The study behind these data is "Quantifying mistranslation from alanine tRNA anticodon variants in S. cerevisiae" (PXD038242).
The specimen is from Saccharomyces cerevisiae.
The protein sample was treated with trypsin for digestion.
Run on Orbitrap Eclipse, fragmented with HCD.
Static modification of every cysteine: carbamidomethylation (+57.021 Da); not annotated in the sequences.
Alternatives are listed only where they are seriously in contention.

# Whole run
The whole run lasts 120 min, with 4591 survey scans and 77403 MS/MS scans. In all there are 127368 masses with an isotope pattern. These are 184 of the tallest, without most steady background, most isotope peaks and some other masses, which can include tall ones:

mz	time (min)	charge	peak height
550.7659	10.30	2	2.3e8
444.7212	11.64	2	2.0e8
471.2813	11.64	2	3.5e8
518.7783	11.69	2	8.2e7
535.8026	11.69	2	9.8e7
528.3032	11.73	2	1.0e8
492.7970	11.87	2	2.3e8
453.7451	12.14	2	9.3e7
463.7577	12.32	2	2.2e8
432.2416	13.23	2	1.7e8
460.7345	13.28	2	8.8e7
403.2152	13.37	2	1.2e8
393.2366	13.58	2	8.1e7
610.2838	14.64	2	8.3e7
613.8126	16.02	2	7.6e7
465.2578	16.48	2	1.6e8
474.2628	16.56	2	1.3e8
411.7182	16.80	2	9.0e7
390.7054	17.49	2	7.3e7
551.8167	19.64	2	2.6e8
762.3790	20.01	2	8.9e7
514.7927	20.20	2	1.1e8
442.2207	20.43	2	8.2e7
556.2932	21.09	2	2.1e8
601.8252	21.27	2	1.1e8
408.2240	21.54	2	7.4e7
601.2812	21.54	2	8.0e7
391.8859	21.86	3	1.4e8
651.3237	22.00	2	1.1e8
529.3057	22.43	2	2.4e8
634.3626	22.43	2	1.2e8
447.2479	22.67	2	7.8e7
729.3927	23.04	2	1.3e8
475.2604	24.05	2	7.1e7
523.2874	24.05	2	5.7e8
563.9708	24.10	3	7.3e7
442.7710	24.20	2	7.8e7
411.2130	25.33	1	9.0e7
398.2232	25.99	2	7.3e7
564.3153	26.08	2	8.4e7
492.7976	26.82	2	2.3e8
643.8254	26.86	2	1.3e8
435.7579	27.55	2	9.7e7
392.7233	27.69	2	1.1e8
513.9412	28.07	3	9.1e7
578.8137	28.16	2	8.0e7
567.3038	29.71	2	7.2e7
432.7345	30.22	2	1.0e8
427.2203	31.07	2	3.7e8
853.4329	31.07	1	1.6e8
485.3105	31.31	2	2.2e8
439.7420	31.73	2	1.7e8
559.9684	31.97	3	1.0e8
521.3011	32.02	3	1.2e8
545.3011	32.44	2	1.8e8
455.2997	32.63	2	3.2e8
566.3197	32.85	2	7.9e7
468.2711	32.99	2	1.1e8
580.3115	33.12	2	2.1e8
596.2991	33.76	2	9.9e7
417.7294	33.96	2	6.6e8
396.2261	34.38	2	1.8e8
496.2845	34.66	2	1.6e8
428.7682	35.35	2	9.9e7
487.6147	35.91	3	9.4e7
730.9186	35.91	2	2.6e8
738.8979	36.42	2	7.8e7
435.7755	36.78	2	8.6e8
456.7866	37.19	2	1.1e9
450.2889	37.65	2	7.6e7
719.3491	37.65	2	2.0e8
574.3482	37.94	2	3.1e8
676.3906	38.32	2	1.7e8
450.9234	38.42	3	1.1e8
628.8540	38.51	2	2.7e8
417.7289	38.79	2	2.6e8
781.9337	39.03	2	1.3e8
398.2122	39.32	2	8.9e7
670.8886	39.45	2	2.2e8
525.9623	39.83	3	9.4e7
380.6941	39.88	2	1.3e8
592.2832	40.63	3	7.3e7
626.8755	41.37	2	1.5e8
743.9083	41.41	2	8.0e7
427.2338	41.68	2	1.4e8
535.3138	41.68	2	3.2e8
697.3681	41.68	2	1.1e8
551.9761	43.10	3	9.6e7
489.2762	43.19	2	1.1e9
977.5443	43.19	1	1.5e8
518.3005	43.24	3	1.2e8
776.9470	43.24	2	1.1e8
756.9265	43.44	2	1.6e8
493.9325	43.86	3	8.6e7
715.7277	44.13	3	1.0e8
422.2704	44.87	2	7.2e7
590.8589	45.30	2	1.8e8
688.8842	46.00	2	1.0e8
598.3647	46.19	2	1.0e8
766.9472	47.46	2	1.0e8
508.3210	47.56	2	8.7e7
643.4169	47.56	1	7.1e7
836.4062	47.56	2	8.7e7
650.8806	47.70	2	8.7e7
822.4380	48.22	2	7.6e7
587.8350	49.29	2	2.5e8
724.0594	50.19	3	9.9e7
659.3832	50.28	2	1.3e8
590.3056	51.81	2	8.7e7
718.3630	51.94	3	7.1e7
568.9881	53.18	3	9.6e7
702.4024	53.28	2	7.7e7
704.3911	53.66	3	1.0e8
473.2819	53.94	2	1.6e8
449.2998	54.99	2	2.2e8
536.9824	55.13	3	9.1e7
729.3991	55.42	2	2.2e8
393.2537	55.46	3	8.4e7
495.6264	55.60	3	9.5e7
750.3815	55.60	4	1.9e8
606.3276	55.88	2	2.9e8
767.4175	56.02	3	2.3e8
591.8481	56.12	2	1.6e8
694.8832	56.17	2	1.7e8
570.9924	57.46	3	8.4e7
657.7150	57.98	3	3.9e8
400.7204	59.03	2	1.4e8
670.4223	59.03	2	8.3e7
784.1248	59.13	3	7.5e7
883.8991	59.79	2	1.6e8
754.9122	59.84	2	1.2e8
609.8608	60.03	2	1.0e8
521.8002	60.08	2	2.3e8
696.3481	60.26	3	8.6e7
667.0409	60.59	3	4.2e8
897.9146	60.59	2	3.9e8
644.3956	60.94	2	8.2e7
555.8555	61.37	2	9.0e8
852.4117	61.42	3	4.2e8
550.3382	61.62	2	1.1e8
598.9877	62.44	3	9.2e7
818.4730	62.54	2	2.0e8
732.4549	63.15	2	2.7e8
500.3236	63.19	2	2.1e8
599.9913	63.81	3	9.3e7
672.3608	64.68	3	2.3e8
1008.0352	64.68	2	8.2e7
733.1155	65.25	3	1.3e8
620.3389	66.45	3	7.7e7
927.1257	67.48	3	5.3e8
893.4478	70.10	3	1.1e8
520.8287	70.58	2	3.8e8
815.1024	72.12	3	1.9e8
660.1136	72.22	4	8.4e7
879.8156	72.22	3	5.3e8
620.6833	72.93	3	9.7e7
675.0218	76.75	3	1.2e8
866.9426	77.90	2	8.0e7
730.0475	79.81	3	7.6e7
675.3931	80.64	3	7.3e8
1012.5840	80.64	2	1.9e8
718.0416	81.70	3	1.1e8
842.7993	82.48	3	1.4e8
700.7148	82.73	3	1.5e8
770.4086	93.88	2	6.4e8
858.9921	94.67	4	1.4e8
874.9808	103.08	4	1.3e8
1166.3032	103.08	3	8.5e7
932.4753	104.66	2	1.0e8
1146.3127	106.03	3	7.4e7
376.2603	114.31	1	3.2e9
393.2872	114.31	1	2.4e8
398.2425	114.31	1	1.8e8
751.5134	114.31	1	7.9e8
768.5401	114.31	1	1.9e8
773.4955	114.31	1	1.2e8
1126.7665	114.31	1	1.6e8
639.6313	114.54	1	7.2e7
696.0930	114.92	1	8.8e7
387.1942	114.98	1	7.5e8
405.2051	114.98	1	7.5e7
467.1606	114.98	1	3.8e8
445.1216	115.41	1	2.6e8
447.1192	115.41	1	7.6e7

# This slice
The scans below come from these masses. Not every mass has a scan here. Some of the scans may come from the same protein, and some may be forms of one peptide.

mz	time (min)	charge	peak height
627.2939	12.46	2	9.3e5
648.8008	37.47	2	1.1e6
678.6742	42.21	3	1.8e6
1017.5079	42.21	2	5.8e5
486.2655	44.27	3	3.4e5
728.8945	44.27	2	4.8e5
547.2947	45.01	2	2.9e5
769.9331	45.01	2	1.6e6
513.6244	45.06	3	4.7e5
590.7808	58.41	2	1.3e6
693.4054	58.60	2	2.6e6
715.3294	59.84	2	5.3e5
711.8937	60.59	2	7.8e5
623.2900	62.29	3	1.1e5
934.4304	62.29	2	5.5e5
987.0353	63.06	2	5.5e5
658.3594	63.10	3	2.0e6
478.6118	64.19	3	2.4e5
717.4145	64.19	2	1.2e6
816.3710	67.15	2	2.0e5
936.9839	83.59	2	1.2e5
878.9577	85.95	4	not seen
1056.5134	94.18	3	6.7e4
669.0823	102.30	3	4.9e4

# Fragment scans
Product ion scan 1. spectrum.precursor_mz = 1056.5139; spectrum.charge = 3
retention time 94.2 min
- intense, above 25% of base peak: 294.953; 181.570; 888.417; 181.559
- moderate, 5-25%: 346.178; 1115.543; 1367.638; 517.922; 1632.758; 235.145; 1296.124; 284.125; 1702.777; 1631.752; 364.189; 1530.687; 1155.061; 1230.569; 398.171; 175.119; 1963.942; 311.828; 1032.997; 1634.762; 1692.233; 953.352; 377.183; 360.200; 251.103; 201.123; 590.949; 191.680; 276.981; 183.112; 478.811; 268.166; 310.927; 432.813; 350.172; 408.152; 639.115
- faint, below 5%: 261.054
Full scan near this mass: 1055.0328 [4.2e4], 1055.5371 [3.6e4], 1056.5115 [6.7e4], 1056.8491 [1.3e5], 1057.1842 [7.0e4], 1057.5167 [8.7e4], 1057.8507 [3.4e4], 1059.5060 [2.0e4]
Peptide call: ISYVNPDALMTFLATYHDNLPTSNENAR (prob. 90%)
Assigned peaks:
175.119,y1
360.200,y3
888.417,y8
1115.543,y10
1230.569,y11
1367.638,y12
1530.687,y13
1631.752,y14
1702.777,y15
1296.124,y23^2+
201.123,b2
364.189,b3
183.112,b2-18
346.178,b3-18
284.125,internal PDA
350.172,internal SYV
377.183,internal YVN
1632.758,y14 M+1

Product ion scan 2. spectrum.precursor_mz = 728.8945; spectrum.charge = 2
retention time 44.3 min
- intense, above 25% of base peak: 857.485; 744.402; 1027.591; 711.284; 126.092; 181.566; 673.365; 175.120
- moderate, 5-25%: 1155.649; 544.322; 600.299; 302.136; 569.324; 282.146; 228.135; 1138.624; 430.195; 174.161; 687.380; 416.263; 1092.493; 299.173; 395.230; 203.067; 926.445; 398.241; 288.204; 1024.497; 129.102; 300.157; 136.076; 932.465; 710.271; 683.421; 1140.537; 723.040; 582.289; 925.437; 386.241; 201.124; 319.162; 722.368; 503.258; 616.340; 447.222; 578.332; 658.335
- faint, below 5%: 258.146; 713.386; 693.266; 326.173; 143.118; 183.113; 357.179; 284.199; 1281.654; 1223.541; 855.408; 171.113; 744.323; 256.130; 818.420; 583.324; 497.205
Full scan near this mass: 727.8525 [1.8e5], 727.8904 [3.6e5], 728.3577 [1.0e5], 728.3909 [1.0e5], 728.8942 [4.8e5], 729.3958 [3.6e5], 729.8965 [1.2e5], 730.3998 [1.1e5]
Peptide call: SDVQK(+42.01)LAEQQLR (prob. 99%)
Assigned peaks:
175.120,y1
288.204,y2
416.263,y3
544.322,y4
673.365,y5
744.402,y6
857.485,y7
1027.591,y8
1155.649,y9
578.332,y9^2+
203.067,b2
302.136,b3
430.195,b4
600.299,b5
713.386,b6
1138.624,y9-17
569.324,y9-18^2+
582.289,b5-18
1024.497,b9-17
228.135,internal VQ
284.199,internal K(+42.01)L
299.173,internal QK(+42.01)
398.241,internal VQK(+42.01)
126.092,imm(K(ac)-17)
143.118,imm(K(ac))

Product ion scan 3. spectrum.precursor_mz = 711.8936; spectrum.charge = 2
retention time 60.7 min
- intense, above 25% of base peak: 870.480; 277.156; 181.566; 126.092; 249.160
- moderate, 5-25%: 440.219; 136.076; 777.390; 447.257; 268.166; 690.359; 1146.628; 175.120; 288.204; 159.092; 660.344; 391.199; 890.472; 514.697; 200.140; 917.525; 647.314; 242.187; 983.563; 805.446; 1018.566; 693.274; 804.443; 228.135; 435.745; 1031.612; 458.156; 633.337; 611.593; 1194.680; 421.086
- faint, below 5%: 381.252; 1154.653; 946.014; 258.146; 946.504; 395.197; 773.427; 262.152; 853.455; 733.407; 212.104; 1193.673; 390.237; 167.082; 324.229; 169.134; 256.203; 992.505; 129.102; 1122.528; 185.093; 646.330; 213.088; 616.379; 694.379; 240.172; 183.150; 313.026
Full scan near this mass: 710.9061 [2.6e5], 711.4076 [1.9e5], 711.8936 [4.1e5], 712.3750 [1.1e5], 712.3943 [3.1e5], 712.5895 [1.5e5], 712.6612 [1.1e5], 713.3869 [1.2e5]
Peptide call: YIYIPLGGSK(+42.01)NR (prob. 95%)
Assigned peaks:
175.120,y1
660.344,y6
773.427,y7
870.480,y8
435.745,y8^2+
983.563,y9
1146.628,y10
277.156,b2
440.219,b3
853.455,y8-17
946.504,b9-18
249.160,a2
228.135,internal LGG
258.146,internal SK(+42.01)
268.166,internal PLG
324.229,internal IPL
381.252,internal IPLG
390.237,internal IYI
126.092,imm(K(ac)-17)
136.076,imm(Y)

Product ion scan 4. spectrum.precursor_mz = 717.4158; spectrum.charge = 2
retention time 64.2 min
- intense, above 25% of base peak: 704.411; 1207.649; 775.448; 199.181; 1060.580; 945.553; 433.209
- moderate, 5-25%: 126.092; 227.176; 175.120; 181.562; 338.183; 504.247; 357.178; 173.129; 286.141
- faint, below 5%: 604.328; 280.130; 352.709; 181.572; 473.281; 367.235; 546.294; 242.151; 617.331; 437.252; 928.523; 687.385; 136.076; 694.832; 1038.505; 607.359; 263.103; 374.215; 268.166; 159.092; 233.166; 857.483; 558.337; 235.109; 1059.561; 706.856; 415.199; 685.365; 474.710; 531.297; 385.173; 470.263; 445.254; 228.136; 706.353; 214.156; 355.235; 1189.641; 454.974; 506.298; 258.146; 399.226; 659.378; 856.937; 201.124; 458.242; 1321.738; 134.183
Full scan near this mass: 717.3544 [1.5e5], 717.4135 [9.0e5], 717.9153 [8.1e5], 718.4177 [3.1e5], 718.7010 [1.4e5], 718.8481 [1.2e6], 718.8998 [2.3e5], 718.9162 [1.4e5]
Peptide call: LIFDK(+42.01)APK(+42.01)VYR (prob. 90%)
Assigned peaks:
175.120,y1
338.183,y2
437.252,y3
607.359,y4
704.411,y5
352.709,y5^2+
775.448,y6
945.553,y7
473.281,y7^2+
1060.580,y8
1207.649,y9
604.328,y9^2+
227.176,b2
659.378,b5
687.385,y5-17
928.523,y7-17
1189.641,y9-18
199.181,a2
214.156,internal K(+42.01)A-28
235.109,internal FD-28
242.151,internal K(+42.01)A
258.146,internal DK(+42.01)-28
263.103,internal FD
268.166,internal PK(+42.01)
286.141,internal DK(+42.01)
357.178,internal DK(+42.01)A
367.235,internal PK(+42.01)V
433.209,internal FDK(+42.01)
504.247,internal FDK(+42.01)A
546.294,internal IFDK(+42.01)
126.092,imm(K(ac)-17)
136.076,imm(Y)

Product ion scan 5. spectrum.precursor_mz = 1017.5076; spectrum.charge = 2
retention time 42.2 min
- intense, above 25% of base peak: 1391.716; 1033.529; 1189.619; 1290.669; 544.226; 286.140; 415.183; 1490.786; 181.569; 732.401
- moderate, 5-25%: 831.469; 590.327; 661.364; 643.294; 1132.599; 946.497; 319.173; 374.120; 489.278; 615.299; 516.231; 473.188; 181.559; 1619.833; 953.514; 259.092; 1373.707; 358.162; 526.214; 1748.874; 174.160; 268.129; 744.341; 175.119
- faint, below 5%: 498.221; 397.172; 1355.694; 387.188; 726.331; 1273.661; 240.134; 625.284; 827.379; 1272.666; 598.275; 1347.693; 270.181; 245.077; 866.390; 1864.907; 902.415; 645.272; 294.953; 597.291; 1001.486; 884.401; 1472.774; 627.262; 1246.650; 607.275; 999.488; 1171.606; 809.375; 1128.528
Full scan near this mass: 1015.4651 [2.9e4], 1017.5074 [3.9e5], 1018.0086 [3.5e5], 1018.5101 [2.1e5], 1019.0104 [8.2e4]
Peptide call: K(+42.01)DEEVTTGVSDVAATK(+42.01)GSR (prob. 90%)
Assigned peaks:
175.119,y1
319.173,y3
489.278,y4
590.327,y5
661.364,y6
732.401,y7
831.469,y8
946.497,y9
1033.529,y10
1132.599,y11
1189.619,y12
1290.669,y13
1391.716,y14
1490.786,y15
1619.833,y16
1748.874,y17
286.140,b2
415.183,b3
544.226,b4
643.294,b5
744.341,b6
902.415,b8
1001.486,b9
1171.606,y12-18
1272.666,y13-18
1373.707,y14-18
1472.774,y15-18
268.129,b2-18
397.172,b3-18
526.214,b4-18
625.284,b5-18
726.331,b6-18
827.379,b7-18
884.401,b8-18
387.188,a3
516.231,a4
615.299,a5
245.077,internal DE
259.092,internal EE
358.162,internal EEV
374.120,internal DEE
473.188,internal DEEV
1273.661,y13-18 M+1

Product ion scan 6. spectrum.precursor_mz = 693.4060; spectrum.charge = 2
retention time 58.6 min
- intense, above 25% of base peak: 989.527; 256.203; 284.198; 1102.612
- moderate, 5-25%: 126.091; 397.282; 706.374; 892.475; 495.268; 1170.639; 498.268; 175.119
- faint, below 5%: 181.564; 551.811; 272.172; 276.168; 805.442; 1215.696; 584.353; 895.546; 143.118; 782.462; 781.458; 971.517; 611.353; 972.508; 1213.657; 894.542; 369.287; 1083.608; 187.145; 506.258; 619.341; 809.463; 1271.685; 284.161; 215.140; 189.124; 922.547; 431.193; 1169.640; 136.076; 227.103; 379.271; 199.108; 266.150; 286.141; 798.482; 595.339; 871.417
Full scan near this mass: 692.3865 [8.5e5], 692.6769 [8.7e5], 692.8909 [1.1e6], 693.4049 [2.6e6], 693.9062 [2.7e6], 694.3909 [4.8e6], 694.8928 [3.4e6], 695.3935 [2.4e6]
Peptide call: K(+42.01)ILPSVSLTETR (prob. 99%)
Assigned peaks:
175.119,y1
276.168,y2
506.258,y4
619.341,y5
706.374,y6
805.442,y7
892.475,y8
989.527,y9
495.268,y9^2+
1102.612,y10
551.811,y10^2+
1215.696,y11
284.198,b2
397.282,b3
971.517,y9-18
972.508,y9-17
379.271,b3-18
143.118,a1
256.203,a2
369.287,a3
187.145,internal LT-28
215.140,internal LT
266.150,internal PSV-18
284.161,internal PSV
126.091,imm(K(ac)-17)

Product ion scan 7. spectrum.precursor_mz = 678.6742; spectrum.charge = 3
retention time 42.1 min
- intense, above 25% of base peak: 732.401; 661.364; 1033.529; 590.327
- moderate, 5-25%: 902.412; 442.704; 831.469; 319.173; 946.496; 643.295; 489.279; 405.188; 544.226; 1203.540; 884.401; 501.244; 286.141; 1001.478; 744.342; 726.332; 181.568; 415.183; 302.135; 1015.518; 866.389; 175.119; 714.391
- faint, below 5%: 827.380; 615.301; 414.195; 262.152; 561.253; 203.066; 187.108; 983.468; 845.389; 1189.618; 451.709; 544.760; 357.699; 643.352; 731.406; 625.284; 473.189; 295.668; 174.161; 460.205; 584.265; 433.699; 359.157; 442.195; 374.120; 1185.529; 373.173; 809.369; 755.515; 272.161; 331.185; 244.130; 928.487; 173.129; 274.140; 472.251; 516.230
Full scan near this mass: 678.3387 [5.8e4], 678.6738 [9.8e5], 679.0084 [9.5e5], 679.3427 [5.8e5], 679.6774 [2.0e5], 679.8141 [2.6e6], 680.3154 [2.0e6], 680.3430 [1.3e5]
Peptide call: (+42.01)-KDEEVTTGVSDVAATK(+42.01)GSR (prob. 40%); alternatively K(+42.01)DEEVTTGVSDVAATK(+42.01)GSR (prob. 30%)
Assigned peaks (first sequence):
175.119,y1
262.152,y2
319.173,y3
489.279,y4
590.327,y5
295.668,y5^2+
661.364,y6
331.185,y6^2+
732.401,y7
831.469,y8
946.496,y9
1033.529,y10
1189.618,y12
286.141,b2
415.183,b3
544.226,b4
643.295,b5
744.342,b6
845.389,b7
902.412,b8
451.709,b8^2+
1001.478,b9
501.244,b9^2+
544.760,b10^2+
1203.540,b11
472.251,y4-17
643.352,y6-18
714.391,y7-18
357.699,y7-18^2+
928.487,y9-18
1015.518,y10-18
625.284,b5-18
726.332,b6-18
827.380,b7-18
414.195,b7-18^2+
884.401,b8-18
442.704,b8-18^2+
983.468,b9-18
1185.529,b11-18
516.230,a4
615.301,a5
187.108,internal VS
203.066,internal SD
244.130,internal GVS
272.161,internal TK(+42.01)
302.135,internal VSD
359.157,internal GVSD
373.173,internal SDVA
374.120,internal DEE
473.189,internal DEEV

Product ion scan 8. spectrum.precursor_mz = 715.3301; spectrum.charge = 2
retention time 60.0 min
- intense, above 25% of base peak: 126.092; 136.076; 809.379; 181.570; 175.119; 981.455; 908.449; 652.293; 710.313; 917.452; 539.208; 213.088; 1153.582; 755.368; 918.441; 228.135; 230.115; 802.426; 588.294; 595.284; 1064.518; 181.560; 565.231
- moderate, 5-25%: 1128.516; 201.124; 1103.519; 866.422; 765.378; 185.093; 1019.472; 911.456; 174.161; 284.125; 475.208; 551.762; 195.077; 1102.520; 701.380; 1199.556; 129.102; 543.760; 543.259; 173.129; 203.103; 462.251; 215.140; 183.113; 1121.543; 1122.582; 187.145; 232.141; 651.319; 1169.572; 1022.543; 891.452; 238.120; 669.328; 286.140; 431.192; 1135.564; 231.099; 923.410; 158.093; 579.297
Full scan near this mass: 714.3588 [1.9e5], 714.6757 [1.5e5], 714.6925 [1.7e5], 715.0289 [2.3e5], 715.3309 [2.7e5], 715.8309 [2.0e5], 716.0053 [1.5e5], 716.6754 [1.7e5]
Peptide call: ETAFDTLICM(+15.99)GR (prob. 99%)
Assigned peaks:
175.119,y1
232.141,y2
539.208,y4
652.293,y5
765.378,y6
866.422,y7
981.455,y8
1128.516,y9
1199.556,y10
231.099,b2
891.452,b8
158.093,y1-17
475.208,y4-64
588.294,y5-64
701.380,y6-64
802.426,y7-64
917.452,y8-64
1064.518,y9-64
1135.564,y10-64
213.088,b2-18
284.125,b3-18
431.192,b4-18
203.103,a2

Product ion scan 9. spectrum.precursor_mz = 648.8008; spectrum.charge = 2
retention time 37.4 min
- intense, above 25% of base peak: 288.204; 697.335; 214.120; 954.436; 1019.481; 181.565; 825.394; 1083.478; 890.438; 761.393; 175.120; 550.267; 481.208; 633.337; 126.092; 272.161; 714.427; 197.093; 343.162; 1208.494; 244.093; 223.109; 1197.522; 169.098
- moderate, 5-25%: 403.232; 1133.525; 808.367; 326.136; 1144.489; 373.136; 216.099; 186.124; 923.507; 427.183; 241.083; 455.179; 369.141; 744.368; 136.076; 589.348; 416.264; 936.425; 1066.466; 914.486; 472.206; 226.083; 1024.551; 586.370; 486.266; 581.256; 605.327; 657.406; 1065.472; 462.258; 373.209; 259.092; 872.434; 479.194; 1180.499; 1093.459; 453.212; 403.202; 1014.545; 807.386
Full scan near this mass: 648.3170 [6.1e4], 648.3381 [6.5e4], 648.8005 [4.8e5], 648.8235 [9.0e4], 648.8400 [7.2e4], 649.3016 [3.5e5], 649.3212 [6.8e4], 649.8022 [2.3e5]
Peptide call: VNEEQFM(+15.99)DLR (prob. 99%)
Assigned peaks:
175.120,y1
288.204,y2
403.232,y3
550.267,y4
697.335,y5
825.394,y6
954.436,y7
1083.478,y8
1197.522,y9
214.120,b2
343.162,b3
472.206,b4
486.266,y4-64
633.337,y5-64
761.393,y6-64
807.386,y6-18
808.367,y6-17
890.438,y7-64
936.425,y7-18
1019.481,y8-64
1065.472,y8-18
1133.525,y9-64
1180.499,y9-17
197.093,b2-17
326.136,b3-17
455.179,b4-17
186.124,a2
216.099,internal NE-28
226.083,internal NE-18
241.083,internal EE-18
244.093,internal NE
259.092,internal EE
373.136,internal NEE

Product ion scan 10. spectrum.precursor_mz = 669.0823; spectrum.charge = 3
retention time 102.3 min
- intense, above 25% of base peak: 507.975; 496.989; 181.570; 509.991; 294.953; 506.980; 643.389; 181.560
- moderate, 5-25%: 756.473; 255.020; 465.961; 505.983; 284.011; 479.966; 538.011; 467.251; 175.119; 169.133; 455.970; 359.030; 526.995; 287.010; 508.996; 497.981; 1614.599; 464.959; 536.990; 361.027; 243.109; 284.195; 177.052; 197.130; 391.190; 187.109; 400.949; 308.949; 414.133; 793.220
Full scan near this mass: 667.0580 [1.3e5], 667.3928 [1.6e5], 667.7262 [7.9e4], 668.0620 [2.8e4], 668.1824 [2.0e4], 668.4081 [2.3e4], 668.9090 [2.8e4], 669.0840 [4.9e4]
Peptide call: unassigned

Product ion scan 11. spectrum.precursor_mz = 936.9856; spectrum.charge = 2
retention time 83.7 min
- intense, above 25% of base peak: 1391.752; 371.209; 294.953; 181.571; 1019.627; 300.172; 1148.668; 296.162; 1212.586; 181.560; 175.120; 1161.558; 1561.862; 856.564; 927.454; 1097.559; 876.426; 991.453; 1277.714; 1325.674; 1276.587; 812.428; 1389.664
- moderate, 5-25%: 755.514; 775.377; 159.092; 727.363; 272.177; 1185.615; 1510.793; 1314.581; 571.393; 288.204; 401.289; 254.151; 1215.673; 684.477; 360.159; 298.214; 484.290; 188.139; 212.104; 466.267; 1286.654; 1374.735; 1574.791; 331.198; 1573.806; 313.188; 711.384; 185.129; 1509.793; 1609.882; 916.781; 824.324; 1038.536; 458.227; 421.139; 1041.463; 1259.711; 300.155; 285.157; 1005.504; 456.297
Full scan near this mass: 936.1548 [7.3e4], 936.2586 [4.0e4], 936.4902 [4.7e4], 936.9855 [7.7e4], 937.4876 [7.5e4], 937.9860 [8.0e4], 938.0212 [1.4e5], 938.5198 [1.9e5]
Peptide call: LWALLDGIDTPENM(+15.99)IR (prob. 99%)
Assigned peaks:
175.120,y1
288.204,y2
775.377,y6
876.426,y7
991.453,y8
1161.558,y10
1276.587,y11
1389.664,y12
1573.806,y14
300.172,b2
371.209,b3
484.290,b4
711.384,y6-64
812.428,y7-64
927.454,y8-64
1097.559,y10-64
1212.586,y11-64
1325.674,y12-64
1509.793,y14-64
272.177,a2
456.297,a4
298.214,internal ALL
159.092,imm(W)
1510.793,y14-64 M+1

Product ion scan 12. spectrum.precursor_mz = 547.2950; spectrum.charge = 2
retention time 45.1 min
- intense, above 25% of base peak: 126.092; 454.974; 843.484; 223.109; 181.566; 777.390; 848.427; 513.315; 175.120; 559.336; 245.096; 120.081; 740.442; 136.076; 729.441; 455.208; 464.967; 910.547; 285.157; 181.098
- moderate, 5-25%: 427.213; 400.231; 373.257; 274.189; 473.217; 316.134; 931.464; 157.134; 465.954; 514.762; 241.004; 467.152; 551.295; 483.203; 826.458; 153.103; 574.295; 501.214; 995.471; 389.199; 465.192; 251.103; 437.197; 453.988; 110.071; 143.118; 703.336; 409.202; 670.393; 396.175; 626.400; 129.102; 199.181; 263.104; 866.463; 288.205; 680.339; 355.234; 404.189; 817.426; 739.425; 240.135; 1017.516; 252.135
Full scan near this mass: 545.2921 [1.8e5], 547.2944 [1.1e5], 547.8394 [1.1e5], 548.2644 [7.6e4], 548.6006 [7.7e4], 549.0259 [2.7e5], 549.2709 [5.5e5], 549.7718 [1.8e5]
Peptide call: SYNK(+42.01)WVVR (prob. 99%)
Assigned peaks:
175.120,y1
274.189,y2
373.257,y3
559.336,y4
729.441,y5
843.484,y6
251.103,b2
826.458,y6-17
223.109,a2
126.092,imm(K(ac)-17)
136.076,imm(Y)
143.118,imm(K(ac))

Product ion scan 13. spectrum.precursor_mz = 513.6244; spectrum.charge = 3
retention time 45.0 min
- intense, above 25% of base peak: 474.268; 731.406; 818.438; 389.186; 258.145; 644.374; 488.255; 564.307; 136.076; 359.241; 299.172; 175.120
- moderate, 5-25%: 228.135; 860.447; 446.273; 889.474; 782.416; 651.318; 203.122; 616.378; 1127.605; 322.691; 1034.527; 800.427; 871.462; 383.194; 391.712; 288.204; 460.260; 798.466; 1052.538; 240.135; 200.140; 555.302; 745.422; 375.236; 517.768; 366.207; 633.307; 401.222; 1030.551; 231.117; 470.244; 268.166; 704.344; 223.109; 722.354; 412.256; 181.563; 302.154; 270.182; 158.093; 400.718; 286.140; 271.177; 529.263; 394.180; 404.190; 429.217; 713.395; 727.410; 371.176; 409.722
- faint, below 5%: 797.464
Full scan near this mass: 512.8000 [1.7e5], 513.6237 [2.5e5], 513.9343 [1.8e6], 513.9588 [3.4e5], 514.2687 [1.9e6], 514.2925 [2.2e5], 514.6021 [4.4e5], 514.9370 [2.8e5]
Peptide call: INAIPK(+42.01)DEK(+42.01)ASIR (prob. 90%)
Assigned peaks:
175.120,y1
288.204,y2
375.236,y3
446.273,y4
616.378,y5
745.422,y6
860.447,y7
1030.551,y8
1127.605,y9
564.307,y9^2+
713.395,y12^2+
228.135,b2
299.172,b3
412.256,b4
158.093,y1-17
727.410,y6-18
555.302,y9-18^2+
200.140,a2
271.177,a3
383.194,internal PK(+42.01)D

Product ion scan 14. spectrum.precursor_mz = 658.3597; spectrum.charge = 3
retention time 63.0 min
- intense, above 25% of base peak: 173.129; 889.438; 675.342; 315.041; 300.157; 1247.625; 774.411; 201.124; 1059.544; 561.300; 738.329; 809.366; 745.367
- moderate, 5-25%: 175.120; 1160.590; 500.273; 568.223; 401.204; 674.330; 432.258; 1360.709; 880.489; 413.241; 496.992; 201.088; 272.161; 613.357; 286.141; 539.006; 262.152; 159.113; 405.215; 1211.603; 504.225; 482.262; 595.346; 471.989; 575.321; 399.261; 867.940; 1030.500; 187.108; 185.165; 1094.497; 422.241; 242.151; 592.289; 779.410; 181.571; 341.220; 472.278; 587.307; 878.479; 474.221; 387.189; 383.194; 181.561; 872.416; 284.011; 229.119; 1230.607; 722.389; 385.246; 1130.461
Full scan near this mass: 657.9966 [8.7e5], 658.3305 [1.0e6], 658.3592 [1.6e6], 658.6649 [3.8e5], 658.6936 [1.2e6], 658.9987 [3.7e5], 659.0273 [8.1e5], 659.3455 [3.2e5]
Peptide call: TVAEVILSTK(+42.01)DVNEK(+42.01)SR (prob. 90%)
Assigned peaks:
175.120,y1
262.152,y2
432.258,y3
561.300,y4
675.342,y5
774.411,y6
889.438,y7
1059.544,y8
1160.590,y9
1247.625,y10
1360.709,y11
201.124,b2
272.161,b3
401.204,b4
500.273,b5
613.357,b6
872.416,y7-17
1230.607,y10-17
383.194,b4-18
482.262,b5-18
595.346,b6-18
173.129,a2
472.278,a5
201.088,internal AE
229.119,internal EV
286.141,internal K(+42.01)D
300.157,internal EK(+42.01)
387.189,internal TK(+42.01)D
413.241,internal AEVI
474.221,internal STK(+42.01)D

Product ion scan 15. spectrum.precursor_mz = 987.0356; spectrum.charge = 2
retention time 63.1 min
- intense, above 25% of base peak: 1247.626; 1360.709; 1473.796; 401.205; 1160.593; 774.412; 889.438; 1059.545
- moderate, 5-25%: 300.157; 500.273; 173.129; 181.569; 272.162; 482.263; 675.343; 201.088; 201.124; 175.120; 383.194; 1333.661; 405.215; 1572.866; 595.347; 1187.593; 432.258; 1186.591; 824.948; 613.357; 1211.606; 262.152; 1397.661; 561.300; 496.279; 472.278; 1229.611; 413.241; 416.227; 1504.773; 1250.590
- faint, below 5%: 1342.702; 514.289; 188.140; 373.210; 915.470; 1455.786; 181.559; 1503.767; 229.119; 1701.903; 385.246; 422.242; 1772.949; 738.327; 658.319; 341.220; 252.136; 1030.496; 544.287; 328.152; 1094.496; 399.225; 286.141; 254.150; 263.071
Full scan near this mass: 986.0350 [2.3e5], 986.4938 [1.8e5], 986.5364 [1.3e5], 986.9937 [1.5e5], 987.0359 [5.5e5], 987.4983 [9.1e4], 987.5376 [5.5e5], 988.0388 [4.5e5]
The same neutral mass as scan 14, in a different charge state and at about the same time. The peaks in common include scan 14's y4, y5, y6, y7, y8, y9, y10 and y11.
Peptide call: TVAEVILSTK(+42.01)DVNEK(+42.01)SR (prob. 90%)
Assigned peaks:
175.120,y1
262.152,y2
432.258,y3
561.300,y4
675.343,y5
774.412,y6
889.438,y7
1059.545,y8
1160.593,y9
1247.626,y10
1360.709,y11
1473.796,y12
1572.866,y13
1701.903,y14
1772.949,y15
201.124,b2
272.162,b3
401.205,b4
500.273,b5
613.357,b6
658.319,y5-17
1229.611,y10-18
1342.702,y11-18
1455.786,y12-18
254.150,b3-18
383.194,b4-18
482.263,b5-18
595.347,b6-18
173.129,a2
373.210,a4
472.278,a5
201.088,internal AE
229.119,internal EV
286.141,internal K(+42.01)D
300.157,internal EK(+42.01)
399.225,internal VAEV
413.241,internal AEVI

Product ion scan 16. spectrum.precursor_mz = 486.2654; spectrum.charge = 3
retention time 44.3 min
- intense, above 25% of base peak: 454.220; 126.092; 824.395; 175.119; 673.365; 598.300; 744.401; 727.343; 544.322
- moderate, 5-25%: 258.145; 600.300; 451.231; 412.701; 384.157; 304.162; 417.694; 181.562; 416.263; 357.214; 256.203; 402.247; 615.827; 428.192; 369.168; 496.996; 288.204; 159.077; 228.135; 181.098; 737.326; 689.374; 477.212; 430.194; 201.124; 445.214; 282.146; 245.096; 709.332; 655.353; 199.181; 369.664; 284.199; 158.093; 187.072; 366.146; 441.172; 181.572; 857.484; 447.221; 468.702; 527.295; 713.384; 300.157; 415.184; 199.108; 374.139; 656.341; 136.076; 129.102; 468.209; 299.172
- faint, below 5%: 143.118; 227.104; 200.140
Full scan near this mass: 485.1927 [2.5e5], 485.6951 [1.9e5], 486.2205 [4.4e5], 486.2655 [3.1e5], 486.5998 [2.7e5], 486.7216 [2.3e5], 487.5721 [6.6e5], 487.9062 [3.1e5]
The same neutral mass as scan 2, at another charge and at about the same time. Recurring here: scan 2's b6, y1, y2, y3, y4, y5, y6 and y7.
Peptide call: SDVQK(+42.01)LAEQQLR (prob. 98%)
Assigned peaks:
175.119,y1
288.204,y2
416.263,y3
544.322,y4
673.365,y5
744.401,y6
857.484,y7
430.194,b4
600.300,b5
713.384,b6
158.093,y1-17
527.295,y4-17
655.353,y5-18
656.341,y5-17
126.092,imm(K(ac)-17)
143.118,imm(K(ac))

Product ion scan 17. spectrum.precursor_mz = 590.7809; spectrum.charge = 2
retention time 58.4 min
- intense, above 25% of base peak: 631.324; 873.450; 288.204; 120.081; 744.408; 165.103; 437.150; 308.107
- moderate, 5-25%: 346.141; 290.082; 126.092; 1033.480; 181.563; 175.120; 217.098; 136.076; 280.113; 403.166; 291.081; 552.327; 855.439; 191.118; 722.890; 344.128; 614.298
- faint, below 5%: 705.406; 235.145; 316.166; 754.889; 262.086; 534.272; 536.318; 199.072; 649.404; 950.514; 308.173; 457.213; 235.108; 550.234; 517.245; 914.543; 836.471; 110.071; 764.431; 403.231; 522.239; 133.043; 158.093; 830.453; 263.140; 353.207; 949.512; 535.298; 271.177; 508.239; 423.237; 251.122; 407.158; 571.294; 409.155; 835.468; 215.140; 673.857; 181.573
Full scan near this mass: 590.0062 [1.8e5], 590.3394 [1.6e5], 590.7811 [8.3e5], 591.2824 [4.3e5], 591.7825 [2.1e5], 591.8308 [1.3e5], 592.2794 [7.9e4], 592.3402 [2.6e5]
Peptide call: FCELPMDLR (prob. 99%)
Assigned peaks:
175.120,y1
288.204,y2
403.231,y3
534.272,y4
631.324,y5
316.166,y5^2+
744.408,y6
873.450,y7
1033.480,y8
517.245,y8^2+
308.107,b2
437.150,b3
550.234,b4
158.093,y1-17
271.177,y2-17
614.298,y5-17
855.439,y7-18
508.239,y8-18^2+
280.113,a2
409.155,a3
522.239,a4
262.086,internal CE-28
290.082,internal CE
344.128,internal PMD
403.166,internal CEL
457.213,internal LPMD
120.081,imm(F)
133.043,imm(C(cam))

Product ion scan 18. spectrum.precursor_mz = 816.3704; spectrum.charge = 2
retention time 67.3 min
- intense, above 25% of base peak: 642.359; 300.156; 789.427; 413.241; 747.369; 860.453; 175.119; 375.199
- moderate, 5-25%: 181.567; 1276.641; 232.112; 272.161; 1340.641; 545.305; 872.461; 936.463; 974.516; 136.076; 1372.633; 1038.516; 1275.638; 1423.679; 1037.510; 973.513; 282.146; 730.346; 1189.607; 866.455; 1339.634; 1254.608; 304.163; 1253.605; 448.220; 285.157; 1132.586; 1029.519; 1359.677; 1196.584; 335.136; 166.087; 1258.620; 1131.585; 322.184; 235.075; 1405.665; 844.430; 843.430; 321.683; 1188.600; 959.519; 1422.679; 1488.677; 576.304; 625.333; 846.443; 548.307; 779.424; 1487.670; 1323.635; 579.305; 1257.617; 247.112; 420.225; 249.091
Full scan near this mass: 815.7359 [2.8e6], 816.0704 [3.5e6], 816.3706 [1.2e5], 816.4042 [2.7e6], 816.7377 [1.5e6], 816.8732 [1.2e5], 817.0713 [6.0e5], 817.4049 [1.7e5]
Peptide call: CVDNNYSSLAFWR (prob. 90%)
Assigned peaks:
175.119,y1
579.305,y4
779.424,y6
866.455,y7
1029.519,y8
1372.633,y11
232.112,a2
136.076,imm(Y)

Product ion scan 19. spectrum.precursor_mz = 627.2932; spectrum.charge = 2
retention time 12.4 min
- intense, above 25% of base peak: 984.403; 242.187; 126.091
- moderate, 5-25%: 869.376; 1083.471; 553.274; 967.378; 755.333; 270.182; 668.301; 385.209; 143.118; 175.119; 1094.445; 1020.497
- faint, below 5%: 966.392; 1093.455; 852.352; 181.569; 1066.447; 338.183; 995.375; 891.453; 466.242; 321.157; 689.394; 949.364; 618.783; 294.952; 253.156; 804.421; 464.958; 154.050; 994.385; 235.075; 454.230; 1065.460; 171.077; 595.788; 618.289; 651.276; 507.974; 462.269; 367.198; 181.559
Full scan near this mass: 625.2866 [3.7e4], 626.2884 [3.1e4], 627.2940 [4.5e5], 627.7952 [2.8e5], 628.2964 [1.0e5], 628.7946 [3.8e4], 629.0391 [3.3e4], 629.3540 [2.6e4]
Peptide call: K(+42.01)VDNSDSQYR (prob. 98%)
Assigned peaks:
175.119,y1
338.183,y2
466.242,y3
553.274,y4
668.301,y5
755.333,y6
869.376,y7
984.403,y8
1083.471,y9
270.182,b2
385.209,b3
321.157,y2-17
651.276,y5-17
852.352,y7-17
966.392,y8-18
967.378,y8-17
1065.460,y9-18
1066.447,y9-17
253.156,b2-17
367.198,b3-18
143.118,a1
242.187,a2
618.289,prec-18^2+
618.783,prec-17^2+
126.091,imm(K(ac)-17)

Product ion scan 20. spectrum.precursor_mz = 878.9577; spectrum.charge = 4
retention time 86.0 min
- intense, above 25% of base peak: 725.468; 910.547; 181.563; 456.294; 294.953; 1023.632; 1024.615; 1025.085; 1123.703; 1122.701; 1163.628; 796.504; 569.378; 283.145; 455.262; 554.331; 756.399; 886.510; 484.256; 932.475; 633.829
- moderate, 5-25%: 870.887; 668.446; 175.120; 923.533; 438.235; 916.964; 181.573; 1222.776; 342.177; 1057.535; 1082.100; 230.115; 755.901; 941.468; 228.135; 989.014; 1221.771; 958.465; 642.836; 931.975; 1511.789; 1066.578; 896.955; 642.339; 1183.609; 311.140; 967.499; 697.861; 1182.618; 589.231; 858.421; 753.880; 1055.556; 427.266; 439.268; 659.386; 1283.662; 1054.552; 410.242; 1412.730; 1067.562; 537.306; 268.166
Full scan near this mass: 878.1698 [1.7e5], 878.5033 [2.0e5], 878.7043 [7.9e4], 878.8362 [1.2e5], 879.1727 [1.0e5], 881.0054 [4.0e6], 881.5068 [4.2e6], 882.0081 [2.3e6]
Peptide call: TTICHALK(+42.01)VLAESNVSYAEESSSHNVLLLQR via the M+1 peak (prob. 60%)
Assigned peaks:
175.120,y1
1511.789,y13
756.399,y13^2+
916.964,y16^2+
967.499,b8
484.256,b8^2+
1066.578,b9

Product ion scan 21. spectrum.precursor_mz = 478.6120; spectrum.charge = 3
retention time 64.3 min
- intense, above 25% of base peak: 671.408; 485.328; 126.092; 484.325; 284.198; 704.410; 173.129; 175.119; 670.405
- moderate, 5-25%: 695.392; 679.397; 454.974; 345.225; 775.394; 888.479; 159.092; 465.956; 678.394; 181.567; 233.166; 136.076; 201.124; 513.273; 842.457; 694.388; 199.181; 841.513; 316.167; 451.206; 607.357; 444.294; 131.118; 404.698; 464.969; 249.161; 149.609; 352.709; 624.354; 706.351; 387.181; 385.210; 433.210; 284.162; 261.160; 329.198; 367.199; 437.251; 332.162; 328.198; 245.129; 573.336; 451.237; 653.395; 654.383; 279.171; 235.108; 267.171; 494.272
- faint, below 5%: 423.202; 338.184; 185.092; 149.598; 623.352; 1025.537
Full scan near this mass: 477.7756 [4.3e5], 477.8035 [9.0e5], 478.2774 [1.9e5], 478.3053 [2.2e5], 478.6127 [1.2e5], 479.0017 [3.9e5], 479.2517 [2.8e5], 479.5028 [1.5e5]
Peptide call: LIFDK(+42.01)APK(+42.01)VYR (prob. 40%)
Assigned peaks:
175.119,y1
338.184,y2
437.251,y3
607.357,y4
704.410,y5
352.709,y5^2+
199.181,a2
126.092,imm(K(ac)-17)
136.076,imm(Y)

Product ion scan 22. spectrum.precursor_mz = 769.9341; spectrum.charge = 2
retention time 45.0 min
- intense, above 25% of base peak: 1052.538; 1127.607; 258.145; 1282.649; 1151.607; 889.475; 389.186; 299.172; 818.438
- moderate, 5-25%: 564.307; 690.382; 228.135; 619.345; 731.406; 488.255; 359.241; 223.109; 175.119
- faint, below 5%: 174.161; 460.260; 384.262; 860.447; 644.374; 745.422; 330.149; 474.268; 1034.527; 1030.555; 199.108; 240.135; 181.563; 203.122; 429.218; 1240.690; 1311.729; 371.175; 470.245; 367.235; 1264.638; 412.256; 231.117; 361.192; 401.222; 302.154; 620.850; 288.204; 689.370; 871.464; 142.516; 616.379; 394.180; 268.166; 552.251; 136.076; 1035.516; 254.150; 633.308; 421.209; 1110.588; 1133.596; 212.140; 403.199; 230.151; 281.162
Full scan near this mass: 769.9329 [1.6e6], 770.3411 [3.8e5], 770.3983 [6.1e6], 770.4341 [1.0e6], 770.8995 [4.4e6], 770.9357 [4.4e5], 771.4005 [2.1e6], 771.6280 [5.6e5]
The same neutral mass as scan 13, at another charge and at about the same time. The peaks in common include scan 13's y1, y2, y5, y6, y7, y8, y9 and y9^2+.
Peptide call: INAIPK(+42.01)DEK(+42.01)ASIR (prob. 90%)
Assigned peaks:
175.119,y1
288.204,y2
616.379,y5
745.422,y6
860.447,y7
1030.555,y8
1127.607,y9
564.307,y9^2+
1240.690,y10
620.850,y10^2+
1311.729,y11
228.135,b2
299.172,b3
412.256,b4
1110.588,y9-17
281.162,b3-18
384.262,a4

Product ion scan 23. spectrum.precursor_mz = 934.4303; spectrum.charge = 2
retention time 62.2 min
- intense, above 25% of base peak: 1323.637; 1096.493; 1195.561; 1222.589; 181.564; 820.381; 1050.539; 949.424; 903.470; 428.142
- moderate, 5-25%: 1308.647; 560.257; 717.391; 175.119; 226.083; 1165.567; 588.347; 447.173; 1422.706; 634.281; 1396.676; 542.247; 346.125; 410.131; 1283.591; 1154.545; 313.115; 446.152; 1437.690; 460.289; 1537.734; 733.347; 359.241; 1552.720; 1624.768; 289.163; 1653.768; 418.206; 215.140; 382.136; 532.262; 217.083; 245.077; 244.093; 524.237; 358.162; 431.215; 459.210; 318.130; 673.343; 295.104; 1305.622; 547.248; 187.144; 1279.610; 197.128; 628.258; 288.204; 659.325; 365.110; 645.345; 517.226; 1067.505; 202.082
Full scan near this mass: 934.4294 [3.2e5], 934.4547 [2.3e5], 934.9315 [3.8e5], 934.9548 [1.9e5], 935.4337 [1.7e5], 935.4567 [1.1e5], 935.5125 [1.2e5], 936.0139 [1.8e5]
Peptide call: ENSDVTGDFWEQTAIR (prob. 99%)
Assigned peaks:
175.119,y1
288.204,y2
359.241,y3
460.289,y4
588.347,y5
717.391,y6
903.470,y7
1050.539,y8
1165.567,y9
1222.589,y10
1323.637,y11
1422.706,y12
1537.734,y13
1624.768,y14
244.093,b2
446.152,b4
1305.622,y11-18
226.083,b2-18
313.115,b3-18
428.142,b4-18
628.258,b6-18
202.082,internal NS
Probable co-eluting peptide: ITTDEIVFESVSEEGGR (2+, m/z 934.46): b2 215.140, y3 289.163, y4 418.206, b4 431.215, y5 547.248, b5 560.257, y6 634.281, b6 673.343, y7 733.347, y8 820.381, y9 949.424, y10 1096.493, y11 1195.561, y12 1308.647, y13 1437.690, y14 1552.720, y15 1653.768

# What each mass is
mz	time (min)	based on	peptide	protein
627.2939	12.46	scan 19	K(+42.01)VDNSDSQYR	GUP1
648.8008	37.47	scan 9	VNEEQFM(+15.99)DLR	RRP12
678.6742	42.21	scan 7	(+42.01)-KDEEVTTGVSDVAATK(+42.01)GSR (only a guess)	RRP12, if the peptide is right
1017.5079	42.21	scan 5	K(+42.01)DEEVTTGVSDVAATK(+42.01)GSR	RRP12
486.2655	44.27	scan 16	SDVQK(+42.01)LAEQQLR	KAP120
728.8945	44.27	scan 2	SDVQK(+42.01)LAEQQLR	KAP120
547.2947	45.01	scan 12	SYNK(+42.01)WVVR	GUP1
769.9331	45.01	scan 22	INAIPK(+42.01)DEK(+42.01)ASIR	KAP120
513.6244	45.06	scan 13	INAIPK(+42.01)DEK(+42.01)ASIR	KAP120
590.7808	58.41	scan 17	FCELPMDLR	RRP12
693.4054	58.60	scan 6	K(+42.01)ILPSVSLTETR	KAP120
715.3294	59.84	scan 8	ETAFDTLICM(+15.99)GR	RRP12
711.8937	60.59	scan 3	YIYIPLGGSK(+42.01)NR	GUP1
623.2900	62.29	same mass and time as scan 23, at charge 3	ENSDVTGDFWEQTAIR	KAP120
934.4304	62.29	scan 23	ENSDVTGDFWEQTAIR	KAP120
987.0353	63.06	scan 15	TVAEVILSTK(+42.01)DVNEK(+42.01)SR	RRP12
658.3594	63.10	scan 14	TVAEVILSTK(+42.01)DVNEK(+42.01)SR	RRP12
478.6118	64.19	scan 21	LIFDK(+42.01)APK(+42.01)VYR (only a guess)	KAP120, if the peptide is right
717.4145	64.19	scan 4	LIFDK(+42.01)APK(+42.01)VYR	KAP120
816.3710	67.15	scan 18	CVDNNYSSLAFWR	GUP1
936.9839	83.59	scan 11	LWALLDGIDTPENM(+15.99)IR	GUP1
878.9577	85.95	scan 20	TTICHALK(+42.01)VLAESNVSYAEESSSHNVLLLQR via the M+1 peak (uncertain)	RRP12, if the peptide is right
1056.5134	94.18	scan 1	ISYVNPDALMTFLATYHDNLPTSNENAR	KAP120
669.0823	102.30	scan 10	unlabelled	-

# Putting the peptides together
- Scans 1, 2, 4, 6, 13, 16, 22 and 23: 6 peptides of Importin beta-like protein KAP120 (KAP120, Q02932). These scans cover residues 25-36, 82-94, 305-331, 584-595 and 833-860 of its 1032 residues. Scan 21 may belong here too.
- Scans 3, 11, 12, 18 and 19: 5 peptides of Membrane-bound O-acyltransferase GUP1 (GUP1, P53154). These scans cover residues 87-96, 380-408 and 413-432 of its 560 residues.
- Scans 5, 8, 9, 14, 15 and 17: 5 peptides of Ribosomal RNA-processing protein 12 (RRP12, Q12754). These scans cover residues 464-473, 571-579, 826-854 and 1029-1047 of its 1228 residues. Scans 7 and 20 may belong here too.